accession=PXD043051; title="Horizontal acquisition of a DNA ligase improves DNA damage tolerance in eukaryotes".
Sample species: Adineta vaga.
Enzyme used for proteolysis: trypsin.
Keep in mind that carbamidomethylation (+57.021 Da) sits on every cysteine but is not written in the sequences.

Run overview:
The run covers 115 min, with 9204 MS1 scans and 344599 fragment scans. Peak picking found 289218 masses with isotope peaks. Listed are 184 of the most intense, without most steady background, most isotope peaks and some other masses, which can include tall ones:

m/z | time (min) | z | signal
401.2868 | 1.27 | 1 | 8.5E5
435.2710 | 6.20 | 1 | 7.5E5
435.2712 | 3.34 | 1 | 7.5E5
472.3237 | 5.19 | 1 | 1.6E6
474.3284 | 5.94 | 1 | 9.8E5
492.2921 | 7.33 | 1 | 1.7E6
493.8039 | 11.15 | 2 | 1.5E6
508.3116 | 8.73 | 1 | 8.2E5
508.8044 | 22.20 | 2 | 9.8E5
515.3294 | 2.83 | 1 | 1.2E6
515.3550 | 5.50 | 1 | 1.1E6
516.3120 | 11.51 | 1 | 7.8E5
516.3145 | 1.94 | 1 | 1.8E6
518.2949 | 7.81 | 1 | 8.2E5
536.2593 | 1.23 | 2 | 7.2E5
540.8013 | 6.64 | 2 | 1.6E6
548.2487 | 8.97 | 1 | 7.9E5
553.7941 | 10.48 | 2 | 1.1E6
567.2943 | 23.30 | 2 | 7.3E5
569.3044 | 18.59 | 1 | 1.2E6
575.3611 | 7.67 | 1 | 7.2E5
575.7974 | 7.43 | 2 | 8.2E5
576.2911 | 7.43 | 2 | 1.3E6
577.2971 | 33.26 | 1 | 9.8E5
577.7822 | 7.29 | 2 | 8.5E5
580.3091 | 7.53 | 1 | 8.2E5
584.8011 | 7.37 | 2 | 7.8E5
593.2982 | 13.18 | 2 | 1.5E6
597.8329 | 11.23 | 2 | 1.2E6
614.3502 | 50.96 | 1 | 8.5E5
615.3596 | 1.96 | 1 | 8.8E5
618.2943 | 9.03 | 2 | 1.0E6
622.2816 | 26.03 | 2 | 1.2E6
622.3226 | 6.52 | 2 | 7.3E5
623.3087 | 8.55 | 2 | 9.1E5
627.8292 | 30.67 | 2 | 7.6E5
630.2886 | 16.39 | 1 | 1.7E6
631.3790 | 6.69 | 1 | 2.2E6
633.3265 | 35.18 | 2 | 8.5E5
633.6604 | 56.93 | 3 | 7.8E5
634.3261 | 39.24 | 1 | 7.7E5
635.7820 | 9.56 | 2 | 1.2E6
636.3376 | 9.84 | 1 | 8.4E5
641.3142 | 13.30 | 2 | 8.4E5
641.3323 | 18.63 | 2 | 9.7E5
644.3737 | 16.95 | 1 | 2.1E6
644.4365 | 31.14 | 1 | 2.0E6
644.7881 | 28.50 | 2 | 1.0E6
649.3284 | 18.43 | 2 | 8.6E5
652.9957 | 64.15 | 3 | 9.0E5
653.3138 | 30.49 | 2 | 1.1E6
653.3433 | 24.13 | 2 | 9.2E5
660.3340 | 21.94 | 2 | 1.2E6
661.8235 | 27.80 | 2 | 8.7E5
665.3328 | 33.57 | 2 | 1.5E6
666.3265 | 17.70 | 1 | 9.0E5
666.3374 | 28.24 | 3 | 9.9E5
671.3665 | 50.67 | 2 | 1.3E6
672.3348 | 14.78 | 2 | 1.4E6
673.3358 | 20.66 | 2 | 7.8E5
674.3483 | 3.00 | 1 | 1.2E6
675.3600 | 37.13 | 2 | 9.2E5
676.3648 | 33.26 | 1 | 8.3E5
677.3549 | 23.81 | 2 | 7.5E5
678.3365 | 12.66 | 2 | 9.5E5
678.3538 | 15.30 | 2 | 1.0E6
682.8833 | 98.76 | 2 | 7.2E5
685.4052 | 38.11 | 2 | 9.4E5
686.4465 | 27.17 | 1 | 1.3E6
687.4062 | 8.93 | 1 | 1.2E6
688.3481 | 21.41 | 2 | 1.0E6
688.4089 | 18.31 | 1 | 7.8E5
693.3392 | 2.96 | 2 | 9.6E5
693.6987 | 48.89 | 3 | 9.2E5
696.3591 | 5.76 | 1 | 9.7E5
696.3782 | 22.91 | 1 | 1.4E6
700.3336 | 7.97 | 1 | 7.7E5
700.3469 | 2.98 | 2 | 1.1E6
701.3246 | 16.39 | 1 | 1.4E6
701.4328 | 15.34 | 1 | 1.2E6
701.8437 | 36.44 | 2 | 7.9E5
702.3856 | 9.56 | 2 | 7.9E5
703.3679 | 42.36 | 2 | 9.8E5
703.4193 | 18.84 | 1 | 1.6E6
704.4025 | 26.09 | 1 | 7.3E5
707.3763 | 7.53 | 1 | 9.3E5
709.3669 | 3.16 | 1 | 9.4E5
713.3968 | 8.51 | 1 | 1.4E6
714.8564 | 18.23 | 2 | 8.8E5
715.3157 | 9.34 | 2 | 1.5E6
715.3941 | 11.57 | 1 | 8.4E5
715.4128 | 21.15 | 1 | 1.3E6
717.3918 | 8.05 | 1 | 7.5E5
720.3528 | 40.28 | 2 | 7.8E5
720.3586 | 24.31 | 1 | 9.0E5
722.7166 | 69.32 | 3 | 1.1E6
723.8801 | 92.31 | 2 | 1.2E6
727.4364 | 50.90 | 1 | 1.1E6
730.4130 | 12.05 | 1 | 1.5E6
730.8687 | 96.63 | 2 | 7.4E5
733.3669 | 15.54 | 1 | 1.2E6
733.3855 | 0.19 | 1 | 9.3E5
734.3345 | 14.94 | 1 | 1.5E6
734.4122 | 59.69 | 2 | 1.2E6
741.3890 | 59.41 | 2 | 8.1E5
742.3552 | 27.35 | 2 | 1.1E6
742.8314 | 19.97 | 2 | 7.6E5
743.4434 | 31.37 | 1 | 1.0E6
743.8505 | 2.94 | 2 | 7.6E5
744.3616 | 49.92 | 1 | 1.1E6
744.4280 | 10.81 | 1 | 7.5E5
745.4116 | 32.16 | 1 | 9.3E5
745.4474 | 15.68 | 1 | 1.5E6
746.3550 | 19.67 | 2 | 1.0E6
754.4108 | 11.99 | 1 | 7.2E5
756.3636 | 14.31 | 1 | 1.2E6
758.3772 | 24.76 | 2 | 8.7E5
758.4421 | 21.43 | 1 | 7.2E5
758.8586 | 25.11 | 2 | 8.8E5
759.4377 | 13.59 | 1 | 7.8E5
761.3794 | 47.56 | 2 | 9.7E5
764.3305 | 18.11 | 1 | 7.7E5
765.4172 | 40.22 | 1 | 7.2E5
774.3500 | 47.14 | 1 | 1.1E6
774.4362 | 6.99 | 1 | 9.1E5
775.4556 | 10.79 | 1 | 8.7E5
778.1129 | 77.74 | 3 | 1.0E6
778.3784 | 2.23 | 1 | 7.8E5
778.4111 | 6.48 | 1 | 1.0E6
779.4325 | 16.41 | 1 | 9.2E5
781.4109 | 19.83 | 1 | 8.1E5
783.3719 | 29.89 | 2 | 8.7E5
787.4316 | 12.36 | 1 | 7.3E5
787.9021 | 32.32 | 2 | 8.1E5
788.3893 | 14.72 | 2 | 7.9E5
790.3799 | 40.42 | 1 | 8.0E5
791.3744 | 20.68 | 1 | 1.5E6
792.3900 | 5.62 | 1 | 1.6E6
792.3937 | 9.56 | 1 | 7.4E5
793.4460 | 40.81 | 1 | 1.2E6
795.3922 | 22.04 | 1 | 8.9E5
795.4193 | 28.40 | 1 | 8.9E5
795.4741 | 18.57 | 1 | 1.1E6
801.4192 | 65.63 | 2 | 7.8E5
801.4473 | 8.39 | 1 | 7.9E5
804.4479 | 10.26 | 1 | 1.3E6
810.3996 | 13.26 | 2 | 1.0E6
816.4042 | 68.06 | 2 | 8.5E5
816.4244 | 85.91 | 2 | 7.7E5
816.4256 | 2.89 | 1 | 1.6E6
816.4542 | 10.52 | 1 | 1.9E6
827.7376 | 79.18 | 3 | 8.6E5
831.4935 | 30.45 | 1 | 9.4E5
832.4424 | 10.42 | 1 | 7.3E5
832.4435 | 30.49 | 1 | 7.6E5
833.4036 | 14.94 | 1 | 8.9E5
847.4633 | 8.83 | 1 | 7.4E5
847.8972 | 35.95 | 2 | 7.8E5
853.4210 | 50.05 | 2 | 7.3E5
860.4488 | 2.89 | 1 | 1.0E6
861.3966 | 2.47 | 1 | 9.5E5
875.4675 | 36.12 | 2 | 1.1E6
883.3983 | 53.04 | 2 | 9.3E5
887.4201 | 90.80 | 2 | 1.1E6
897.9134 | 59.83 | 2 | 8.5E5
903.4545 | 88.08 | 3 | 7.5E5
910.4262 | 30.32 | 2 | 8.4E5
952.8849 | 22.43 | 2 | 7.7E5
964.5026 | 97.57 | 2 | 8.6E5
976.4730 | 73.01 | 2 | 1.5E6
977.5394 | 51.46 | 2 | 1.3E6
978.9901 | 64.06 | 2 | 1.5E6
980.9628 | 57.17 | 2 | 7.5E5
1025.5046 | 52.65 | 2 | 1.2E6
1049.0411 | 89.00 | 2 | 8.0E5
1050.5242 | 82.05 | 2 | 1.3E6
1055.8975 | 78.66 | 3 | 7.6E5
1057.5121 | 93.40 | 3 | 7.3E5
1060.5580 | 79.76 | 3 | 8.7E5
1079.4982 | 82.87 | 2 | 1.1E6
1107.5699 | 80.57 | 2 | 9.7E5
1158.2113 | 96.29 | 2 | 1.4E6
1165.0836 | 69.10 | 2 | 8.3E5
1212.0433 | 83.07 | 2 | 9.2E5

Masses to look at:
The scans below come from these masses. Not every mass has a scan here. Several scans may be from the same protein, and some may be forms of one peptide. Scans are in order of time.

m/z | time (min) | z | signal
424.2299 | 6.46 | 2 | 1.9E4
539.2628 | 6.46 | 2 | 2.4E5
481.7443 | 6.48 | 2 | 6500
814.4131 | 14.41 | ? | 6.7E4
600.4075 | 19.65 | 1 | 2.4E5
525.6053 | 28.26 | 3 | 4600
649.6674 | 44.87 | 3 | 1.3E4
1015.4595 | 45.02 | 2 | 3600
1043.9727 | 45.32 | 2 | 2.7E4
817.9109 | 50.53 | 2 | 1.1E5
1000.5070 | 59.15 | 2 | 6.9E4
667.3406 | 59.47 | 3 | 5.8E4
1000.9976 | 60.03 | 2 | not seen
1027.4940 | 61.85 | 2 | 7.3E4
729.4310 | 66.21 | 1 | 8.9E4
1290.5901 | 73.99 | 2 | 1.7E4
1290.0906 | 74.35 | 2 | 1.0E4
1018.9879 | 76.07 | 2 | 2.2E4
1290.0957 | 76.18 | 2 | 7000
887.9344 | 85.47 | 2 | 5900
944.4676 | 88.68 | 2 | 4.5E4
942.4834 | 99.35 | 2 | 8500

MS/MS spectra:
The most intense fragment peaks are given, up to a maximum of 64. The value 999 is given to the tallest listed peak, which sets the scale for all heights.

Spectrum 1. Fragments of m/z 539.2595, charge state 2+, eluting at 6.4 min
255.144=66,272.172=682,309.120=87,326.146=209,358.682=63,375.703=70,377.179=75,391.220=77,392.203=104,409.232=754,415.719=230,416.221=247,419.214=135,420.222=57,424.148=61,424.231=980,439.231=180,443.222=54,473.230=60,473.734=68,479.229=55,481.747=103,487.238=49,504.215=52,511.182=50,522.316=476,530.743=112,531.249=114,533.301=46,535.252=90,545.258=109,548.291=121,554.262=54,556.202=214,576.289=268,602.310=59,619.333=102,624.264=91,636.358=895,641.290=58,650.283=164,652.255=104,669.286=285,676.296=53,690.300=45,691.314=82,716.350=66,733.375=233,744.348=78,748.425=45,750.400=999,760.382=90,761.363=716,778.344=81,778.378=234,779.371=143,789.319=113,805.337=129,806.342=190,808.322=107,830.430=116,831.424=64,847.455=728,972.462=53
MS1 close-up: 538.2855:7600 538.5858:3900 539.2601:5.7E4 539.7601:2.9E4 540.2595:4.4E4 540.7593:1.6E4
Fragment ions: y2 +PR 272.172, y3 +H 409.232, y4 +I 522.316, y5 +N 636.358, y6 +N 750.400, y6 2+ 375.703, y7 +P 847.455, y7 2+ 424.231, y8 2+ +D 481.747, b5 556.202, b6 +I 669.286, b7 +H 806.342, y2-NH3 255.144, y3-H2O 391.220, y3-NH3 392.203, y5-NH3 619.333, y6-NH3 733.375, y7-NH3 830.430, y7-NH3 2+ 415.719, y8-NH3 2+ 473.230, b4-H2O 424.148, b6-NH3 652.255, b7-NH3 789.319, a6 641.290, a7 778.344, prec-NH3 2+ 530.743, internal-PNN 326.146, internal-PNNI 439.231, internal-PNNIH 576.289, y7-NH3 2+ 13C 416.221, y8-NH3 2+ 13C 473.734, prec-NH3 2+ 13C 531.249
Assignment: DDPNNIHPR, 0.99

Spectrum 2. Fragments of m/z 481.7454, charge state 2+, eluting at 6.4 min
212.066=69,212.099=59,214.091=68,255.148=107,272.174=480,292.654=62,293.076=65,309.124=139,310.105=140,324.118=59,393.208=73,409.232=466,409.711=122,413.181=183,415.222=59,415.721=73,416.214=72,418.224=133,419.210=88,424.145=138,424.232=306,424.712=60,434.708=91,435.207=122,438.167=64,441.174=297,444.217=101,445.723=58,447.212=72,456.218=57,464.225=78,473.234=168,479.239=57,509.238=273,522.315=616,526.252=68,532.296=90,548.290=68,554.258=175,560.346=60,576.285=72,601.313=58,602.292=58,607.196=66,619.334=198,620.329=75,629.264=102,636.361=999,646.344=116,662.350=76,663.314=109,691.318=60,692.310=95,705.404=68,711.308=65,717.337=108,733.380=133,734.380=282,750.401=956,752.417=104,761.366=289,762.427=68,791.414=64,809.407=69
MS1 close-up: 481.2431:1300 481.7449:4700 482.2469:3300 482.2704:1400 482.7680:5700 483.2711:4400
Against scan 1, this peptide measures about 115.03 Da lighter. The two peak together, so the shorter may have broken off the longer in the ion source. Shared peaks include that scan's y2, y3, y4, y5, y6 and y7 2+. Shifted by that mass: that scan's b5 to 441.174 (b4 here), b6 to 554.258 (b5 here), b7 to 691.318 (b6 here).
Fragment ions: y2 +PR 272.174, y3 +H 409.232, y4 +I 522.315, y5 +N 636.361, y6 +N 750.401, y7 2+ +P 424.232, b4 441.174, b5 +I 554.258, b6 +H 691.318, y2-NH3 255.148, y5-NH3 619.334, y6-NH3 733.380, y7-NH3 2+ 415.721, b3-H2O 309.124, b3-NH3 310.105, b4-NH3 424.145, a4 413.181, prec-NH3 2+ 473.234, internal-NNIH 479.239
Assignment: DPNNIHPR, 0.99

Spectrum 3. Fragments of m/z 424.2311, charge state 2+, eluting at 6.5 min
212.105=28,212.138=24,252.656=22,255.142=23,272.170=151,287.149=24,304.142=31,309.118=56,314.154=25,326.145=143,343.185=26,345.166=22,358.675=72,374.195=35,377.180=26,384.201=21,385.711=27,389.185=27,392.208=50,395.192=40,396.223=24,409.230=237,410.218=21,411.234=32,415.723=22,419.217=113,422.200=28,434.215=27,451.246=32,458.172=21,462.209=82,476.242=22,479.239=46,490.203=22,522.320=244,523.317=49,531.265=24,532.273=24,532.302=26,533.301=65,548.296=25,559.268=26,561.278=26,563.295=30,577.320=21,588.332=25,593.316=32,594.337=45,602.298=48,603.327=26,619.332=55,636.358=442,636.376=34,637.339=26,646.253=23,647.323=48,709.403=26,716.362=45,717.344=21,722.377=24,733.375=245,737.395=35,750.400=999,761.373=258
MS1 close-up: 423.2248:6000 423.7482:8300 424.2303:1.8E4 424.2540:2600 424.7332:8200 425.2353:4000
Relative to scan 2, the neutral mass is about 115.03 Da lighter. The two peak together, so the shorter may have broken off the longer in the ion source. Shared peaks include that scan's y2, y3, y4, y5 and y6. Shifted by that mass: that scan's b4 to 326.145 (b3 here).
Fragment ions: y2 +PR 272.170, y3 +H 409.230, y4 +I 522.320, y5 +N 636.358, y6 +N 750.400, b2 +PN 212.105, b3 +N 326.145, y2-NH3 255.142, y3-NH3 392.208, y5-NH3 619.332, y6-NH3 733.375, b3-NH3 309.118, b4-NH3 422.200, b5-NH3 559.268, prec-NH3 2+ 415.723, internal-NNIH 479.239
Assignment: PNNIHPR, 0.98

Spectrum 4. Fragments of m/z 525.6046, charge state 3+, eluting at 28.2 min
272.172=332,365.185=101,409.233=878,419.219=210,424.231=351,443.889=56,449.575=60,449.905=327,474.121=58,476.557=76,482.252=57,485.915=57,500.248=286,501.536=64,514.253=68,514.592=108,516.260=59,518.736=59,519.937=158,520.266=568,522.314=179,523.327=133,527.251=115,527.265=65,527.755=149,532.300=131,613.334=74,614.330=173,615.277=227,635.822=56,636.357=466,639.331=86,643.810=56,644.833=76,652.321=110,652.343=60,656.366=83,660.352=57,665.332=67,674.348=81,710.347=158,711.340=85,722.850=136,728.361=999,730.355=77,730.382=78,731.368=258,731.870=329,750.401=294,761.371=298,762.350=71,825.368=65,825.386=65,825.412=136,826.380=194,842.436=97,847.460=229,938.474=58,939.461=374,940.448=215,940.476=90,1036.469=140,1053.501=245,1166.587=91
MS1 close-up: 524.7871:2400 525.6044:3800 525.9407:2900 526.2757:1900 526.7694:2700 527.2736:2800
Relative to scan 1, the neutral mass is about 497.29 Da heavier. The peaks in common include that scan's y2, y3, y4, y5, y6, y7 and y7 2+. Moved by the same mass: that scan's b5 to 1053.501 (b9 here), b6 to 1166.587 (b10 here).
Fragment ions: y2 +PR 272.172, y3 +H 409.233, y4 +I 522.314, y5 +N 636.357, y6 +N 750.401, y7 +P 847.460, y7 2+ 424.231, y12 2+ 731.368, b5 613.334, b6 +D 728.361, b7 +P 825.412, b8 +N 939.461, b9 +N 1053.501, b9 2+ 527.251, b10 +I 1166.587, b11 2+ +H 652.321, y11-NH3 2+ 665.332, y12-NH3 2+ 722.850, b6-H2O 710.347, b6-NH3 711.340, b9-NH3 1036.469, b9-NH3 2+ 518.736, b11-NH3 2+ 643.810, prec-NH3 3+ 519.937, internal-DLRD 500.248, b9 2+ 13C 527.755, y12 2+ 13C 731.870
Assignment: LDLRDDPNNIHPR, 0.99

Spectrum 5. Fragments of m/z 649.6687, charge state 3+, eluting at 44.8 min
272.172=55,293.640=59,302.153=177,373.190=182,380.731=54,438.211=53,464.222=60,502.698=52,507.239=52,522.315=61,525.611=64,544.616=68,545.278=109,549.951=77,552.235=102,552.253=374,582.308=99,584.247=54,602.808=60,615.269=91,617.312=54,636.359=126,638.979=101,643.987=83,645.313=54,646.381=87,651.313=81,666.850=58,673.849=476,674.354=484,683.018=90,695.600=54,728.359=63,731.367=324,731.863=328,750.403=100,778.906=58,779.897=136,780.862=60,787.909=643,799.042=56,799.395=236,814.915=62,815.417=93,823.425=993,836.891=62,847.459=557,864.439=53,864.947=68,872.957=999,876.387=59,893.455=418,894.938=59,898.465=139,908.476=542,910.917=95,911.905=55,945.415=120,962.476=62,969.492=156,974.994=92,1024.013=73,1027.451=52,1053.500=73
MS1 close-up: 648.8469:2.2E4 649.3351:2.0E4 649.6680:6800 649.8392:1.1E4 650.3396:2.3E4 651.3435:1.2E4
Against scan 4, the neutral mass is about 372.19 Da heavier. The peaks in common include scan 4's y2, y4, y5, y6, y7 and y12 2+.
Fragment ions: y2 +PR 272.172, y4 +IH 522.315, y5 +N 636.359, y6 +N 750.403, y7 +P 847.459, y8 +D 962.476, y10 2+ +RD 617.312, y11 2+ +L 673.849, y12 2+ +D 731.367, y13 2+ +L 787.909, y14 2+ +A 823.425, y15 2+ +V 872.957, y15 3+ 582.308, y16 2+ +A 908.476, b3 +MAV 302.153, b4 +A 373.190, y13-H2O 2+ 778.906, y14-NH3 2+ 814.915, y15-NH3 2+ 864.439, prec-NH3 3+ 643.987, y11 2+ 13C 674.354, y12 2+ 13C 731.863, y14-NH3 2+ 13C 815.417, y15-NH3 2+ 13C 864.947
Assignment: MAVALDLRDDPNNIHPR, 0.99

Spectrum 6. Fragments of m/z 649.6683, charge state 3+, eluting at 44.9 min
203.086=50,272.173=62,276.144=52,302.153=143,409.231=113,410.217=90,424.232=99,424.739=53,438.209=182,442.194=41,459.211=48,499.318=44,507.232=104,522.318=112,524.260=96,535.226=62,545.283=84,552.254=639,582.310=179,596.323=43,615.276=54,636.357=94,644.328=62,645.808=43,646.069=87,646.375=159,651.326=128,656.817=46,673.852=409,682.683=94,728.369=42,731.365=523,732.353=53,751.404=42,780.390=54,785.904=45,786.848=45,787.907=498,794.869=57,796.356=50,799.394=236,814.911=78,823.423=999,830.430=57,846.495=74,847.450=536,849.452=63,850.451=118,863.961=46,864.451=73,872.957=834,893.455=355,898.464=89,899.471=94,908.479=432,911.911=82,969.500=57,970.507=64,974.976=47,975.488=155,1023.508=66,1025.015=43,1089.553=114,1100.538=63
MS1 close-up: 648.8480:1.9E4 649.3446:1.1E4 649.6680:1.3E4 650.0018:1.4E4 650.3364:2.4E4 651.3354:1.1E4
Same precursor as scan 5 and at about the same time. Shared peaks include that scan's y7, y11 2+, y12 2+, y13 2+, y14 2+, y15 2+, y15 3+ and y16 2+.
Fragment ions: y2 +PR 272.173, y3 +H 409.231, y4 +I 522.318, y5 +N 636.357, y7 +PN 847.450, y7 2+ 424.232, y11 2+ 673.852, y12 2+ +D 731.365, y13 2+ +L 787.907, y14 2+ +A 823.423, y15 2+ +V 872.957, y15 3+ 582.310, y16 2+ +A 908.479, b2 +MA 203.086, b3 +V 302.153, b10 1100.538, y7-NH3 830.430, y14-NH3 2+ 814.911, y15-H2O 2+ 863.961, y15-NH3 2+ 864.451, y16-H2O 2+ 899.471
Assignment: MAVALDLRDDPNNIHPR, 0.99

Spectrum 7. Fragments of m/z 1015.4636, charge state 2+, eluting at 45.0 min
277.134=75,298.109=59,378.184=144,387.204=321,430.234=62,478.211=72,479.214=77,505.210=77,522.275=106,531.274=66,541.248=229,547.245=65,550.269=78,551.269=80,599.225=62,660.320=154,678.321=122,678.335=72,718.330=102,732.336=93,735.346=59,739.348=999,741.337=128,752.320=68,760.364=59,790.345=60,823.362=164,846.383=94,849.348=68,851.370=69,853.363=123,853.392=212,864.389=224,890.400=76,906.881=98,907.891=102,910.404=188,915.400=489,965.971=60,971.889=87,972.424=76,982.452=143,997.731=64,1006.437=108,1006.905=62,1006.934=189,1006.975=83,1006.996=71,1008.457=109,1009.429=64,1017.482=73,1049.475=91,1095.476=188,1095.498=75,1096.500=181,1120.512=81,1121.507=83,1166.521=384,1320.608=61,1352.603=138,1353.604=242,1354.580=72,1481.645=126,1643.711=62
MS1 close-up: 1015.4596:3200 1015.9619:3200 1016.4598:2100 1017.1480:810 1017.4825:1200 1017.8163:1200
Fragment ions: y3 +ACK 378.184, y4 +Y 541.248, y6 +PT 739.348, y7 +N 853.392, y8 +G 910.404, y10 +NA 1095.498, y11 +A 1166.521, y13 +GE 1352.603, y15 +YQ 1643.711, y16 2+ +W 915.400, b3 +SIW 387.204, b4 +Y 550.269, b5 +Q 678.321, b6 +G 735.346, b7 +E 864.389, b9 +AN 1049.475, b10 +A 1120.512, y16-NH3 2+ 906.881, b5-H2O 660.320, b6-NH3 718.330, b7-H2O 846.383, a4 522.275, prec-H2O 2+ 1006.437, prec-NH3 2+ 1006.934, internal-WYQ 478.211, b10 13C 1121.507
Assignment: SIWYQGEANAGNPTYACK, 0.99

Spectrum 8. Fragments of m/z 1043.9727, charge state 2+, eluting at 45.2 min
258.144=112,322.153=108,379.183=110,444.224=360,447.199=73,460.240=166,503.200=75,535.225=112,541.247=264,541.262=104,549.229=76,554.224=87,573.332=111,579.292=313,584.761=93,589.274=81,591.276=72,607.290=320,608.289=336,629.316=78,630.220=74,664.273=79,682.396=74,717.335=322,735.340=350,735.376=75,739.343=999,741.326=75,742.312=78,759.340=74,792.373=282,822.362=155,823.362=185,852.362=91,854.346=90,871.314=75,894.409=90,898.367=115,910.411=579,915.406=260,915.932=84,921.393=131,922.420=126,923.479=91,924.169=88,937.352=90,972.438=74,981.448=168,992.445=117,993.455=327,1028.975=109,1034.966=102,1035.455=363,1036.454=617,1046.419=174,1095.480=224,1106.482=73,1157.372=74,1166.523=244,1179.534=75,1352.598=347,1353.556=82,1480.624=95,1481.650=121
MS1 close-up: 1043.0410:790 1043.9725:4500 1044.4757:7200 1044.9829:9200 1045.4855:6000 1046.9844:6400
Relative to scan 7, this peptide measures about 57.02 Da heavier. Recurring here: scan 7's y4, y6, y8, y10, y11, y13 and y16 2+. Shifted by that mass: scan 7's b3 to 444.224 (b4 here), b4 to 607.290 (b5 here), b5 to 735.340 (b6 here), b6 to 792.373 (b7 here), b7 to 921.393 (b8 here).
Fragment ions: y4 541.247, y6 +PT 739.343, y8 +GN 910.411, y9 +A 981.448, y10 +N 1095.480, y11 +A 1166.523, y13 +GE 1352.598, y14 +Q 1480.624, y15 2+ +Y 822.362, y16 2+ +W 915.406, b3 +GSI 258.144, b4 +W 444.224, b5 +Y 607.290, b6 +Q 735.340, b7 +G 792.373, b8 +E 921.393, b9 +A 992.445, b10 +N 1106.482, b5-H2O 589.274, b6-H2O 717.335, a5 579.292, prec-H2O 2+ 1034.966, prec-NH3 2+ 1035.455, internal-WYQG 535.225
Assignment: GSIWYQGEANAGNPTYACK, 0.99

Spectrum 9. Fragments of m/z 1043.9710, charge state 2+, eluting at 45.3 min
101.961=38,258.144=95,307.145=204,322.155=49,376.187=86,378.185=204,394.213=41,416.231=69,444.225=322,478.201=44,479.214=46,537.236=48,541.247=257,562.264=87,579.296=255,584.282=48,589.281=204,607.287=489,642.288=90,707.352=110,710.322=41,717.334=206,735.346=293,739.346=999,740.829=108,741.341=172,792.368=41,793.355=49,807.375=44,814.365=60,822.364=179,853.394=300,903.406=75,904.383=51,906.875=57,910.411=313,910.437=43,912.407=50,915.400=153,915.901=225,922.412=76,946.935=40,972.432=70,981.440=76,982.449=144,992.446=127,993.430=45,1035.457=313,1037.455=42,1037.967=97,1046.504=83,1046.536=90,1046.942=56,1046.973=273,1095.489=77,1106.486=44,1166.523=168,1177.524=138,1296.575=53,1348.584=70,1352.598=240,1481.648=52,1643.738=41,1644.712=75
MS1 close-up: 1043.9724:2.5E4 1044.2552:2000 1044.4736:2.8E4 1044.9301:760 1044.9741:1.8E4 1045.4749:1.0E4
The same precursor as scan 8 and at about the same time. Shared peaks include that scan's y6, y8, y9, y10, y11, y13, y15 2+ and y16 2+.
Fragment ions: y2 +CK 307.145, y3 +A 378.185, y4 +Y 541.247, y5 +T 642.288, y6 +P 739.346, y7 +N 853.394, y8 +G 910.411, y9 +A 981.440, y10 +N 1095.489, y11 +A 1166.523, y13 +GE 1352.598, y14 2+ +Q 740.829, y15 +Y 1643.738, y15 2+ 822.364, y16 2+ +W 915.400, b3 +GSI 258.144, b4 +W 444.225, b5 +Y 607.287, b6 +Q 735.346, b7 +G 792.368, b9 +EA 992.446, b10 +N 1106.486, b11 +A 1177.524, b13 +GN 1348.584, y16-NH3 2+ 906.875, b5-H2O 589.281, b6-H2O 717.334, b8-H2O 903.406, b8-NH3 904.383, a4 416.231, a5 579.296, a6 707.352, prec-NH3 2+ 1035.457, y16 2+ 13C 915.901
Assignment: GSIWYQGEANAGNPTYACK, 0.99

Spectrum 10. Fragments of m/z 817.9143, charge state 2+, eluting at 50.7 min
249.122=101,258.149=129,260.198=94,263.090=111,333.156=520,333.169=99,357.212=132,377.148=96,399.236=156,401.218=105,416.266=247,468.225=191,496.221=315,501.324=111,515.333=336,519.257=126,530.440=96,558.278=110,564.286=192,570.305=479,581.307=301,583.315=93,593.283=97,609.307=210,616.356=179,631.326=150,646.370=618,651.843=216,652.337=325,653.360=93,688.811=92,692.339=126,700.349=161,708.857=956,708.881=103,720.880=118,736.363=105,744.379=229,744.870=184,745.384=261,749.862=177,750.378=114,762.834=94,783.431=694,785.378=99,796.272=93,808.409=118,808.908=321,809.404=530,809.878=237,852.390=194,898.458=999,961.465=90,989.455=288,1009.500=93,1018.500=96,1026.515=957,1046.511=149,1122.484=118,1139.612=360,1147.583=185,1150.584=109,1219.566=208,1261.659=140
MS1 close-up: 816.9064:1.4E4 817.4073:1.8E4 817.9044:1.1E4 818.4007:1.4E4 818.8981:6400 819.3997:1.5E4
Fragment ions: y3 +LQR 416.266, y4 +V 515.333, y5 +M 646.370, y6 +H 783.431, y7 +D 898.458, y8 +Q 1026.515, y9 +I 1139.612, y9 2+ 570.305, y10 2+ +Y 651.843, y11 2+ +N 708.857, y12 2+ +A 744.379, b3 +FAN 333.156, b4 +Y 496.221, b5 +I 609.307, b7 +QD 852.390, b8 +H 989.455, b10 +MV 1219.566, y3-NH3 399.236, y8-NH3 1009.500, y11-NH3 2+ 700.349, a4 468.225, a5 581.307, prec-H2O 2+ 808.908, prec-NH3 2+ 809.404, internal-NYIQ 519.257
Assignment: FANYIQDHMVLQR, 0.50 or FANYLQDHMVLQR, 0.50

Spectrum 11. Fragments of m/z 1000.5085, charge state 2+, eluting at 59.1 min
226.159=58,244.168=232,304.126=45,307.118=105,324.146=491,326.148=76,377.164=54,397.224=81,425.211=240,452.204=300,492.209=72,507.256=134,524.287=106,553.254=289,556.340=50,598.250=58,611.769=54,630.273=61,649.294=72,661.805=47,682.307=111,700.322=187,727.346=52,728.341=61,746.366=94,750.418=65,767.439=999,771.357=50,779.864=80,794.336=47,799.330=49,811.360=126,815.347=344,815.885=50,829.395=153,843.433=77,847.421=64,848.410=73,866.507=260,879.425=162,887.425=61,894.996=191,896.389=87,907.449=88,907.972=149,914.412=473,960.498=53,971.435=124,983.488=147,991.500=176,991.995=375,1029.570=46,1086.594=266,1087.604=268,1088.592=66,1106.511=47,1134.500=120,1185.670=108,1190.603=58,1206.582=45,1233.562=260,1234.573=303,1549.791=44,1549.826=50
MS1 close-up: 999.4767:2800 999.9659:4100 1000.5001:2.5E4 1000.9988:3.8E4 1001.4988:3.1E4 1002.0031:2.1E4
Fragment ions: y2 +PK 244.168, y5 +NVV 556.340, y7 +PN 767.439, y8 +V 866.507, y9 +Y 1029.570, y10 +G 1086.594, y11 +V 1185.670, y16 2+ 907.449, b2 +WH 324.146, b3 +Q 452.204, b4 +T 553.254, b5 +F 700.322, b6 +D 815.347, b7 +V 914.412, b8 +G 971.435, b9 +Y 1134.500, b10 +V 1233.562, b13 2+ +PNN 779.864, b14 2+ +V 829.395, y7-NH3 750.418, b5-H2O 682.307, b7-H2O 896.389, b13-NH3 2+ 771.357, a9 1106.511, prec-H2O 2+ 991.500, prec-NH3 2+ 991.995, internal-PNN 326.148, internal-VPNN 425.211, internal-QTFD 492.209, y10 13C 1087.604, b10 13C 1234.573
Assignment: WHQTFDVGYVPNNVVPK, 0.99

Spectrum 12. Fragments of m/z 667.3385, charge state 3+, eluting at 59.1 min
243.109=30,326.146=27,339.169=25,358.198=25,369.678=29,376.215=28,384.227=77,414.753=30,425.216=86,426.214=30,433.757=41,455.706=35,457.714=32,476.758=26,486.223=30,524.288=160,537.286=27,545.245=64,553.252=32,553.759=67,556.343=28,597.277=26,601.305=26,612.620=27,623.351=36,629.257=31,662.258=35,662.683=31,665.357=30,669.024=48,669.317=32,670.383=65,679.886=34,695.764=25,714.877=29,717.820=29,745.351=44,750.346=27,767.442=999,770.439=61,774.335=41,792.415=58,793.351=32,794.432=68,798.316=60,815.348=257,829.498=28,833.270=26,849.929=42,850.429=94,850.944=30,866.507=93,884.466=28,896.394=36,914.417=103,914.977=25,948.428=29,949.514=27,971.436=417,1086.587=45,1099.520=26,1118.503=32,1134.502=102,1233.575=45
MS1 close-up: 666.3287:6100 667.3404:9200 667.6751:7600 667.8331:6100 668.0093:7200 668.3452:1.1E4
The same neutral mass as scan 11, in a different charge state and at about the same time. The peaks in common include that scan's b7, b8, b9, b10, y5, y7, y8 and y10.
Fragment ions: y5 556.343, y6 +N 670.383, y7 +P 767.442, y7 2+ 384.227, y8 +V 866.507, y8 2+ 433.757, y10 +GY 1086.587, b4 553.252, b6 +FD 815.348, b7 +V 914.417, b7 2+ 457.714, b8 +G 971.436, b8 2+ 486.223, b9 +Y 1134.502, b10 +V 1233.575, b6-NH3 798.316, b7-H2O 896.394, internal-PNN 326.146, internal-VPNN 425.216
Assignment: WHQTFDVGYVPNNVVPK, 0.99

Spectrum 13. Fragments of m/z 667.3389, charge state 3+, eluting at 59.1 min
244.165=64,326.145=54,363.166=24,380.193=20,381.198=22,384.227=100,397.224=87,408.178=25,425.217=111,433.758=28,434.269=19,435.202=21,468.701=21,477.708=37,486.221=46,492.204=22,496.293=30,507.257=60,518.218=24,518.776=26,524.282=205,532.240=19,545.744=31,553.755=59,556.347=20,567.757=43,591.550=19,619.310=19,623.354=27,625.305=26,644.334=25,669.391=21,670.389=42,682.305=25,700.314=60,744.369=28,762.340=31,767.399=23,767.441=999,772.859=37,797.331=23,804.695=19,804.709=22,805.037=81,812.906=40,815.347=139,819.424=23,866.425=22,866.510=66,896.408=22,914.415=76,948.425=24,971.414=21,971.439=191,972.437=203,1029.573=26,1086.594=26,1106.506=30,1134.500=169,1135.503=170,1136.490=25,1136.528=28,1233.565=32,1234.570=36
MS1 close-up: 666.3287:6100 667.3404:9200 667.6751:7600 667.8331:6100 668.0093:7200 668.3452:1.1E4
The same precursor as scan 12 and at about the same time. The peaks in common include scan 12's b10, y5, y6, y7, y7 2+, y8, y8 2+ and y10.
Fragment ions: y2 +PK 244.165, y5 +NVV 556.347, y6 +N 670.389, y7 +P 767.441, y7 2+ 384.227, y8 +V 866.510, y8 2+ 433.758, y9 +Y 1029.573, y10 +G 1086.594, b5 700.314, b6 +D 815.347, b6 2+ 408.178, b7 +V 914.415, b8 +G 971.439, b8 2+ 486.221, b9 +Y 1134.500, b9 2+ 567.757, b10 +V 1233.565, b5-H2O 682.305, b6-H2O 797.331, b7-H2O 896.408, b8-NH3 2+ 477.708, a9 1106.506, internal-PNN 326.145, internal-VPNN 425.217, internal-PNNVV 524.282, b8 13C 972.437, b9 13C 1135.503, b10 13C 1234.570
Assignment: WHQTFDVGYVPNNVVPK, 0.98

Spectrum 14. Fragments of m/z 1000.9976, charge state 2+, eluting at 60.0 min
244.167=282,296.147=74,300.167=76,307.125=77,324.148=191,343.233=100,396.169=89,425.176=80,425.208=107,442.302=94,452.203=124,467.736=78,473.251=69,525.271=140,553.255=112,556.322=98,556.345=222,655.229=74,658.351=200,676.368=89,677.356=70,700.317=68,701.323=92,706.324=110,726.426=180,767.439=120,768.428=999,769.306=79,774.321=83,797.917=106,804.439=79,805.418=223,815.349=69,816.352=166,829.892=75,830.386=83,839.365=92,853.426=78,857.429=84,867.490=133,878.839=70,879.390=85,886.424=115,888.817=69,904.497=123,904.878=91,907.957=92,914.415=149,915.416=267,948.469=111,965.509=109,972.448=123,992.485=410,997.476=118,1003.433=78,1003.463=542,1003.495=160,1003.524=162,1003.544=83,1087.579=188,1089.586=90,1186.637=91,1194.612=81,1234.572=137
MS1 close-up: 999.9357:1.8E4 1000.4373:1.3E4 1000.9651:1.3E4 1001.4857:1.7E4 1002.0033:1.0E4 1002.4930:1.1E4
Relative to scan 11, the neutral mass is about 0.98 Da heavier. Recurring here: that scan's b2, b3, b4, b5, b6, b7, y2 and y5. Moved by the same mass, divided by the ion's charge: scan 11's b14 2+ to 829.892, y7 to 768.428, y8 to 867.490, y10 to 1087.579, y11 to 1186.637.
Fragment ions: y2 +PK 244.167, y3 +V 343.233, y4 +V 442.302, y5 +N 556.345, y7 +PN[Deamidated] 768.428, y8 +V 867.490, y10 +GY 1087.579, y11 +V 1186.637, y16 2+ 907.957, b2 +WH 324.148, b3 +Q 452.203, b4 +T 553.255, b5 +F 700.317, b6 +D 815.349, b7 +V 914.415, b14 2+ 829.892, a2 296.147, a7 886.424, prec-NH3 2+ 992.485, internal-PN[Deamidated]NVV 525.271
Assignment: WHQTFDVGYVPN[Deamidated]NVVPK, 0.95

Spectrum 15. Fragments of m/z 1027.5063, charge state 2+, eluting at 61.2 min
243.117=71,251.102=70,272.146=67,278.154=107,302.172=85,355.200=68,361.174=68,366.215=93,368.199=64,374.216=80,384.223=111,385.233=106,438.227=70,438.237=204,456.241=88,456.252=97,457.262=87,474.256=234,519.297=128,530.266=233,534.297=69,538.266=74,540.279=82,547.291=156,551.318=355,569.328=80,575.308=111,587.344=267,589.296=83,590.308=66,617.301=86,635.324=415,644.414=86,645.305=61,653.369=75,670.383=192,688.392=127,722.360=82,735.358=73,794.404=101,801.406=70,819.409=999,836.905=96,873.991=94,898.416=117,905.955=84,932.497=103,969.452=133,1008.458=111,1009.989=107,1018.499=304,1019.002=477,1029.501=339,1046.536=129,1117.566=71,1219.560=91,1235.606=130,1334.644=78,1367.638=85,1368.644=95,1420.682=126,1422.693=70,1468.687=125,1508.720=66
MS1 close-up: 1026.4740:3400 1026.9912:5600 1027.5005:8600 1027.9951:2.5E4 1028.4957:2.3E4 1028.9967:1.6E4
Fragment ions: y2 +MK 278.154, y4 +PY 538.266, y5 +P 635.324, y6 +S 722.360, y7 +P 819.409, y8 +L 932.497, y9 +N 1046.536, y13 1420.682, b4 384.223, b5 +Y 547.291, b10 1008.458, b12 +NL 1235.606, y7-H2O 801.406, y9-NH3 1029.501, b4-H2O 366.215, b5-NH3 530.266, b6-NH3 617.301, a5 519.297, prec-H2O 2+ 1018.499, prec-NH3 2+ 1019.002, internal-YS 251.102
Assignment: QAAIYSATDSNLPSPPYMK, 0.99

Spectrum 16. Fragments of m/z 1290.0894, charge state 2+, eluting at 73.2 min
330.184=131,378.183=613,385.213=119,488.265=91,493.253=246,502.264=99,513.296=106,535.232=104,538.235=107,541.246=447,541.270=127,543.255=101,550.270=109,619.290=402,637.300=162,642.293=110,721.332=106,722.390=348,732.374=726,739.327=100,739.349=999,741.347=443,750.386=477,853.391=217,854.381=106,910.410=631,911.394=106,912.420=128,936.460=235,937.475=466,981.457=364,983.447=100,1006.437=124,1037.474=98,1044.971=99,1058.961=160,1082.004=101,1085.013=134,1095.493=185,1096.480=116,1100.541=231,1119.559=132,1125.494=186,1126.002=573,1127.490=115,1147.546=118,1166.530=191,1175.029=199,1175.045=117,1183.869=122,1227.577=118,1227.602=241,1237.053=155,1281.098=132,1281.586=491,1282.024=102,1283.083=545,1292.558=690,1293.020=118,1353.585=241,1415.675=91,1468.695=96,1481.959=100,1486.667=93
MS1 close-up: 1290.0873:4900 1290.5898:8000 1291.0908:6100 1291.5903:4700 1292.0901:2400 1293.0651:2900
Fragment ions: y3 +ACK 378.183, y4 +Y 541.246, y5 +T 642.293, y6 +P 739.349, y7 +N 853.391, y8 +G 910.410, y6-H2O 721.332, prec-H2O 2+ 1281.098, prec-NH3 2+ 1281.586, internal-WYQG 535.232, internal-SIWY 550.270
Assignment: TVIYGSIWYQGEANSGNPTYACK, 0.75

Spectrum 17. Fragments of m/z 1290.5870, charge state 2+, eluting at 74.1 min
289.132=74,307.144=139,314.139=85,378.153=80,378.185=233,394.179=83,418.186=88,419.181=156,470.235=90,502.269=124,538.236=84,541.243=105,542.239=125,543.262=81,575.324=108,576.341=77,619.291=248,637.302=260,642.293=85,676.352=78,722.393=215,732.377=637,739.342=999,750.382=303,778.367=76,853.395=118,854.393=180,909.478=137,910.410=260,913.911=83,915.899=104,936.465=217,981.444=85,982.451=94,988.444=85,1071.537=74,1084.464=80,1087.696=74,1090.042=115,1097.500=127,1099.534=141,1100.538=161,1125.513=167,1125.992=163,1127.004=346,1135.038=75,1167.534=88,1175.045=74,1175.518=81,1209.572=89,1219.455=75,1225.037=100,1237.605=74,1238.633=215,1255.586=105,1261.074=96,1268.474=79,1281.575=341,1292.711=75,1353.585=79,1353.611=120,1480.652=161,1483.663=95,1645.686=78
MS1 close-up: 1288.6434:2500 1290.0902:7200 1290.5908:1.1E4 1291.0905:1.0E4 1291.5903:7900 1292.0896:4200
Fragment ions: y2 +CK 307.144, y3 +A 378.185, y4 +Y 541.243, y5 +T 642.293, y6 +P 739.342, y7 +N 853.395, y8 +G 910.410, y2-H2O 289.132, prec-H2O 2+ 1281.575
Assignment: TVIYGSIWYQGEAN[Deamidated]SGNPTYACK, 0.50 or TVIYGSIWYQ[Deamidated]GEANSGNPTYACK, 0.30 or TVIYGSIWYQGEANSGNPTYACK with an M+1 precursor, 0.10

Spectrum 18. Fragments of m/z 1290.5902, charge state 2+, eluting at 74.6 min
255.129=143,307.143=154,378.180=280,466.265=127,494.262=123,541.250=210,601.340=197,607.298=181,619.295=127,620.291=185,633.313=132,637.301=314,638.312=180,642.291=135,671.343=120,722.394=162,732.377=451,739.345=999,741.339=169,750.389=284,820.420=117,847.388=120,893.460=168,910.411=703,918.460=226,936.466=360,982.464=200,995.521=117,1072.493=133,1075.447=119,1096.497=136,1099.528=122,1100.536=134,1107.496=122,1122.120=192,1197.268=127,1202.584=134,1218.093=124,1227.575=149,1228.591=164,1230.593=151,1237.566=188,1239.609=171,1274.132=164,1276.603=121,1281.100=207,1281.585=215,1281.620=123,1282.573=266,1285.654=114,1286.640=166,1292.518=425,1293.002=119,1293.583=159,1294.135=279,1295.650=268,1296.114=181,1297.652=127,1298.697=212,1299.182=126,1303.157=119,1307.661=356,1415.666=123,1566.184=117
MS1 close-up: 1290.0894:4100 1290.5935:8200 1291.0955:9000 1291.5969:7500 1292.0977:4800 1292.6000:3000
Fragment ions: y2 +CK 307.143, y3 +A 378.180, y4 +Y 541.250, y5 +T 642.291, y6 +P 739.345, y8 +GN 910.411, prec-H2O 2+ 1281.585
Assignment: TVIYGSIWYQ[Deamidated]GEANSGNPTYACK, 0.25 or TVIYGSIWYQGEAN[Deamidated]SGNPTYACK, 0.25 or TVIYGSIWYQGEANSGNPTYACK with an M+1 precursor, 0.10

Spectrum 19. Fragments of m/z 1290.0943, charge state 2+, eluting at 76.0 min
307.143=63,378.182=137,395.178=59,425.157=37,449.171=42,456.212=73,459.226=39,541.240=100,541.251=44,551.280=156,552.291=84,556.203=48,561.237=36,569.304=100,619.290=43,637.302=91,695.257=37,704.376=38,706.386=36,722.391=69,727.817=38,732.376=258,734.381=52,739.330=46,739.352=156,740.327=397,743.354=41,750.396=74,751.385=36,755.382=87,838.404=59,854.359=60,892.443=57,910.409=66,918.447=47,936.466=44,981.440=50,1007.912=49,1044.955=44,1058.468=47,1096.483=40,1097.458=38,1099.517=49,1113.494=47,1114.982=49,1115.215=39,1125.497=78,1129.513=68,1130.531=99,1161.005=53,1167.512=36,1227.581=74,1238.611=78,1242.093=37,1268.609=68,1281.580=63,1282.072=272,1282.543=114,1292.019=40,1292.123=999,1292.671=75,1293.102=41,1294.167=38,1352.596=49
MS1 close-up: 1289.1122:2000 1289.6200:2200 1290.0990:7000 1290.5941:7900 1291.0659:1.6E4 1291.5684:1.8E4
Fragment ions: y2 +CK 307.143, y3 +A 378.182, y4 +Y 541.240, y6 +PT 739.352, y8 +GN 910.409, b11 1268.609, y14-NH3 2+ 740.327, prec-NH3 2+ 1281.580
Assignment: TVIYGSIWYQGEANSGNPTYACK, 0.75

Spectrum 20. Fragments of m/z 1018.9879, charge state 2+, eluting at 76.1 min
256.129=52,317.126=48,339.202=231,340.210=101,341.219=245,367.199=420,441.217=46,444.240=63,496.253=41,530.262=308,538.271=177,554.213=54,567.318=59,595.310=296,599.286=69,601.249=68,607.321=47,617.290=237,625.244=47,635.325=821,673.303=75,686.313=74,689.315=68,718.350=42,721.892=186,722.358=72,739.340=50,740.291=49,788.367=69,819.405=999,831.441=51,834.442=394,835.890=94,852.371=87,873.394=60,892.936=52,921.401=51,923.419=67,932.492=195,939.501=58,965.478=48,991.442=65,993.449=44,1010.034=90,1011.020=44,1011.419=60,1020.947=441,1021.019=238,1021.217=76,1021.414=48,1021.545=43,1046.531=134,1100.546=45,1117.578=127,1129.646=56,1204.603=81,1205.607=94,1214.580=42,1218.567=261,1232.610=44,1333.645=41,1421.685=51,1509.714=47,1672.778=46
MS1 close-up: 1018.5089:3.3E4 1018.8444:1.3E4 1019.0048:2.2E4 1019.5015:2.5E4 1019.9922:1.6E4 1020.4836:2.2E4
Compared with scan 15, the neutral mass is about 17.04 Da lighter. Recurring here: scan 15's y4, y5, y6, y7, y8 and y9. Shifted by that mass: that scan's b5 to 530.262, b10 to 991.442, b12 to 1218.567.
Fragment ions: y3 +YMK 441.217, y4 +P 538.271, y5 +P 635.325, y6 +S 722.358, y7 +P 819.405, y8 +L 932.492, y9 +N 1046.531, y15 2+ 835.890, b4 367.199, b5 +Y 530.262, b6 +S 617.290, b10 991.442, b12 +NL 1218.567, b6-H2O 599.286, a4 339.202, internal-PSPPYM 673.303
Assignment: [Gln->pyro-Glu]-QAAIYSATDSNLPSPPYMK, 0.99

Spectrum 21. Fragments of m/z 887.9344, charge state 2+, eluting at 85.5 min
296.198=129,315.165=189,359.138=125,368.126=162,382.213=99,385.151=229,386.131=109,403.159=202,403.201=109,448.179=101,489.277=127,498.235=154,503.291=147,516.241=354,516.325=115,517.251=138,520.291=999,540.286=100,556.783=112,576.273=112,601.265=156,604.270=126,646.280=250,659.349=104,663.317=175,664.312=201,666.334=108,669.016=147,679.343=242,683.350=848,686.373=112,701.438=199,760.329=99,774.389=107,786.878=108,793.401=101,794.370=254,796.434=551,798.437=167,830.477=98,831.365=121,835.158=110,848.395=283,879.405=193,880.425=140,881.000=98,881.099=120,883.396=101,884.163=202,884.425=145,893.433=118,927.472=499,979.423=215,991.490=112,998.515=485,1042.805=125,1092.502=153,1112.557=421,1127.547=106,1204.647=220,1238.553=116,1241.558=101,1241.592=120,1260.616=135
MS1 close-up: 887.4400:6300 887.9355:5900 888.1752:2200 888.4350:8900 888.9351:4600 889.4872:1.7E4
Fragment ions: y4 520.291, y5 +Y 683.350, y6 +I 796.434, y7 +M 927.472, y8 +A 998.515, y9 +N 1112.557, y9 2+ 556.783, b4 403.159, b5 +L 516.241, b6 +F 663.317, b8 +NA 848.395, b9 +M 979.423, b10 +I 1092.502, y5-NH3 666.334, y10-H2O 1241.592, b4-H2O 385.151, b4-NH3 386.131, b5-H2O 498.235, b6-NH3 646.280, b7-NH3 760.329, b8-NH3 831.365, b11-NH3 1238.553, prec-NH3 2+ 879.405, internal-SNL 315.165
Assignment: SNSNLFNAMIYPFTR, 0.99

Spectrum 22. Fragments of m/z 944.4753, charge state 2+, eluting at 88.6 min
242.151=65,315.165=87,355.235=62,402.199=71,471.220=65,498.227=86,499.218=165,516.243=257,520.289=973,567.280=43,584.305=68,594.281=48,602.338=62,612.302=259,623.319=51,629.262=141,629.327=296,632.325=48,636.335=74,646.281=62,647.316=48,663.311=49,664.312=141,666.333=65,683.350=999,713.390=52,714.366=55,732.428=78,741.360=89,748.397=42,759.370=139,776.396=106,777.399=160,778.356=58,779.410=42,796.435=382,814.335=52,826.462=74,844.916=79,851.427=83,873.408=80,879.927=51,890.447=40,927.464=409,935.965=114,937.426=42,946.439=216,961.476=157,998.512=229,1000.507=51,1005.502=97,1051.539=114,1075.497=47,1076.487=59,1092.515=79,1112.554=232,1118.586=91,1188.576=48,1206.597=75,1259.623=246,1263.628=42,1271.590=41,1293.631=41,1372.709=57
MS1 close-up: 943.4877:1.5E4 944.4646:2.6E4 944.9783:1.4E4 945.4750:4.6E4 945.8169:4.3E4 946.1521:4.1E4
Against scan 21, this peptide measures about 113.08 Da heavier. The peaks in common include that scan's y4, y5, y6, y8 and y9. Shifted by that mass: that scan's b4 to 516.243 (b5 here), b5 to 629.327 (b6 here), b6 to 776.396 (b7 here), b8 to 961.476 (b9 here), b9 to 1092.515 (b10 here).
Fragment ions: y4 520.289, y5 +Y 683.350, y6 +I 796.435, y8 +AM 998.512, y9 +N 1112.554, y10 +F 1259.623, y11 +L 1372.709, b3 +LSN 315.165, b4 +S 402.199, b5 +N 516.243, b6 +L 629.327, b7 +F 776.396, b8 +N 890.447, b9 +A 961.476, b10 +M 1092.515, y5-NH3 666.333, y6-NH3 779.410, b5-H2O 498.227, b5-NH3 499.218, b6-NH3 612.302, b7-NH3 759.370, b8-NH3 873.408, b10-NH3 1075.497, b11-NH3 1188.576, a7 748.397, prec-NH3 2+ 935.965
Assignment: LSNSNLFNAMIYPFTR, 0.99

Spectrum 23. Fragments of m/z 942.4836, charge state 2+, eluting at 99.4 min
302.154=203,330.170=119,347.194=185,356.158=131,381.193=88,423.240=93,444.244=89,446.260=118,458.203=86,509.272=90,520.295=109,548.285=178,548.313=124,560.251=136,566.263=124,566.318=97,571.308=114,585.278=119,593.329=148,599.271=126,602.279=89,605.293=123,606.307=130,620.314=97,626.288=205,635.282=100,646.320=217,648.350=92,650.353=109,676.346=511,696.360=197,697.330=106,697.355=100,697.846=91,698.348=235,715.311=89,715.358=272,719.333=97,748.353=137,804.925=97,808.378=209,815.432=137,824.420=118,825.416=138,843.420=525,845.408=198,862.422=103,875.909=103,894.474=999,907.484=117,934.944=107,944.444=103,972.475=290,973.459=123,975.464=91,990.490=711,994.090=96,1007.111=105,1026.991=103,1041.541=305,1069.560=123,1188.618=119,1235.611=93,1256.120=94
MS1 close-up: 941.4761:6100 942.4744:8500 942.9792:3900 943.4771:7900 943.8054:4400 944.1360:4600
Fragment ions: y3 +QLS 347.194, y4 +V 446.260, y5 +F 593.329, y6 +G 650.353, y8 +PF 894.474, y9 +F 1041.541, b6 602.279, b7 +L 715.358, b8 +Q 843.420, b9 +F 990.490, b7-H2O 697.355, b8-H2O 825.416, b9-H2O 972.475, b9-NH3 973.459, internal-PFGFV 548.285, internal-PFGFVQ 676.346
Assignment: TNGITDLQFPFGFVQLS, 0.50 or TNGITDIQFPFGFVQLS, 0.50

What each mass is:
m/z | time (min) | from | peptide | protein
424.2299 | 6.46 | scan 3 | PNNIHPR | Sialate O-acetylesterase domain-containing protein (A0A815GIG4)
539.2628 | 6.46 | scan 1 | DDPNNIHPR | Sialate O-acetylesterase domain-containing protein (A0A815GIG4)
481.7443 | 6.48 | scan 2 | DPNNIHPR | Sialate O-acetylesterase domain-containing protein (A0A815GIG4)
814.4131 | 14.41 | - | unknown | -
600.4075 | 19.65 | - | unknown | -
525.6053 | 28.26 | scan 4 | LDLRDDPNNIHPR | Sialate O-acetylesterase domain-containing protein (A0A815GIG4)
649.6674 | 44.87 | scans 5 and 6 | MAVALDLRDDPNNIHPR | Sialate O-acetylesterase domain-containing protein (A0A815GIG4)
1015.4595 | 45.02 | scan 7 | SIWYQGEANAGNPTYACK | a variant or close relative of Sialate O-acetylesterase domain-containing protein (A0A815GIG4)
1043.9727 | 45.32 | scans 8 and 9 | GSIWYQGEANAGNPTYACK | a variant or close relative of Sialate O-acetylesterase domain-containing protein (A0A815GIG4)
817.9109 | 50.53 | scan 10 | FANYIQDHMVLQR (I or L uncertain) | Sialate O-acetylesterase domain-containing protein (A0A815GIG4)
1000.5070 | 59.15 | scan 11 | WHQTFDVGYVPNNVVPK | a variant or close relative of Sialate O-acetylesterase domain-containing protein (A0A815GIG4)
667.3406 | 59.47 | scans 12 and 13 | WHQTFDVGYVPNNVVPK | a variant or close relative of Sialate O-acetylesterase domain-containing protein (A0A815GIG4)
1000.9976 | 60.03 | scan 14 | WHQTFDVGYVPN[Deamidated]NVVPK | a variant or close relative of Sialate O-acetylesterase domain-containing protein (A0A815GIG4)
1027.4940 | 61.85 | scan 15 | QAAIYSATDSNLPSPPYMK | Sialate O-acetylesterase domain-containing protein (A0A815GIG4)
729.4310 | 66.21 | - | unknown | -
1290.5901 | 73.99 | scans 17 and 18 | TVIYGSIWYQGEAN[Deamidated]SGNPTYACK (uncertain) | Sialate O-acetylesterase domain-containing protein (A0A815GIG4)
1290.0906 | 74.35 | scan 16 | TVIYGSIWYQGEANSGNPTYACK (uncertain) | Sialate O-acetylesterase domain-containing protein (A0A815GIG4), if the peptide is right
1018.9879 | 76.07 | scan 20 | [Gln->pyro-Glu]-QAAIYSATDSNLPSPPYMK | Sialate O-acetylesterase domain-containing protein (A0A815GIG4)
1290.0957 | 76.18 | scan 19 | TVIYGSIWYQGEANSGNPTYACK (uncertain) | Sialate O-acetylesterase domain-containing protein (A0A815GIG4), if the peptide is right
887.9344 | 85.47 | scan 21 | SNSNLFNAMIYPFTR | a variant or close relative of Sialate O-acetylesterase domain-containing protein (A0A815GIG4)
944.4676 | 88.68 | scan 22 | LSNSNLFNAMIYPFTR | a variant or close relative of Sialate O-acetylesterase domain-containing protein (A0A815GIG4)
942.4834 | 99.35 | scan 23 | TNGITDLQFPFGFVQLS (I or L uncertain) | Sialate O-acetylesterase domain-containing protein (A0A815GIG4)

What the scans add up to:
- Scans 1, 2, 3, 4, 5, 6, 7, 8, 9, 10, 11, 12, 13, 14, 15, 17, 20, 21, 22 and 23: 14 peptides of Sialate O-acetylesterase domain-containing protein (BJG266_LOCUS21053, A0A815GIG4, Adineta steineri) or of its close relatives. Scans 16, 18 and 19 may belong here too.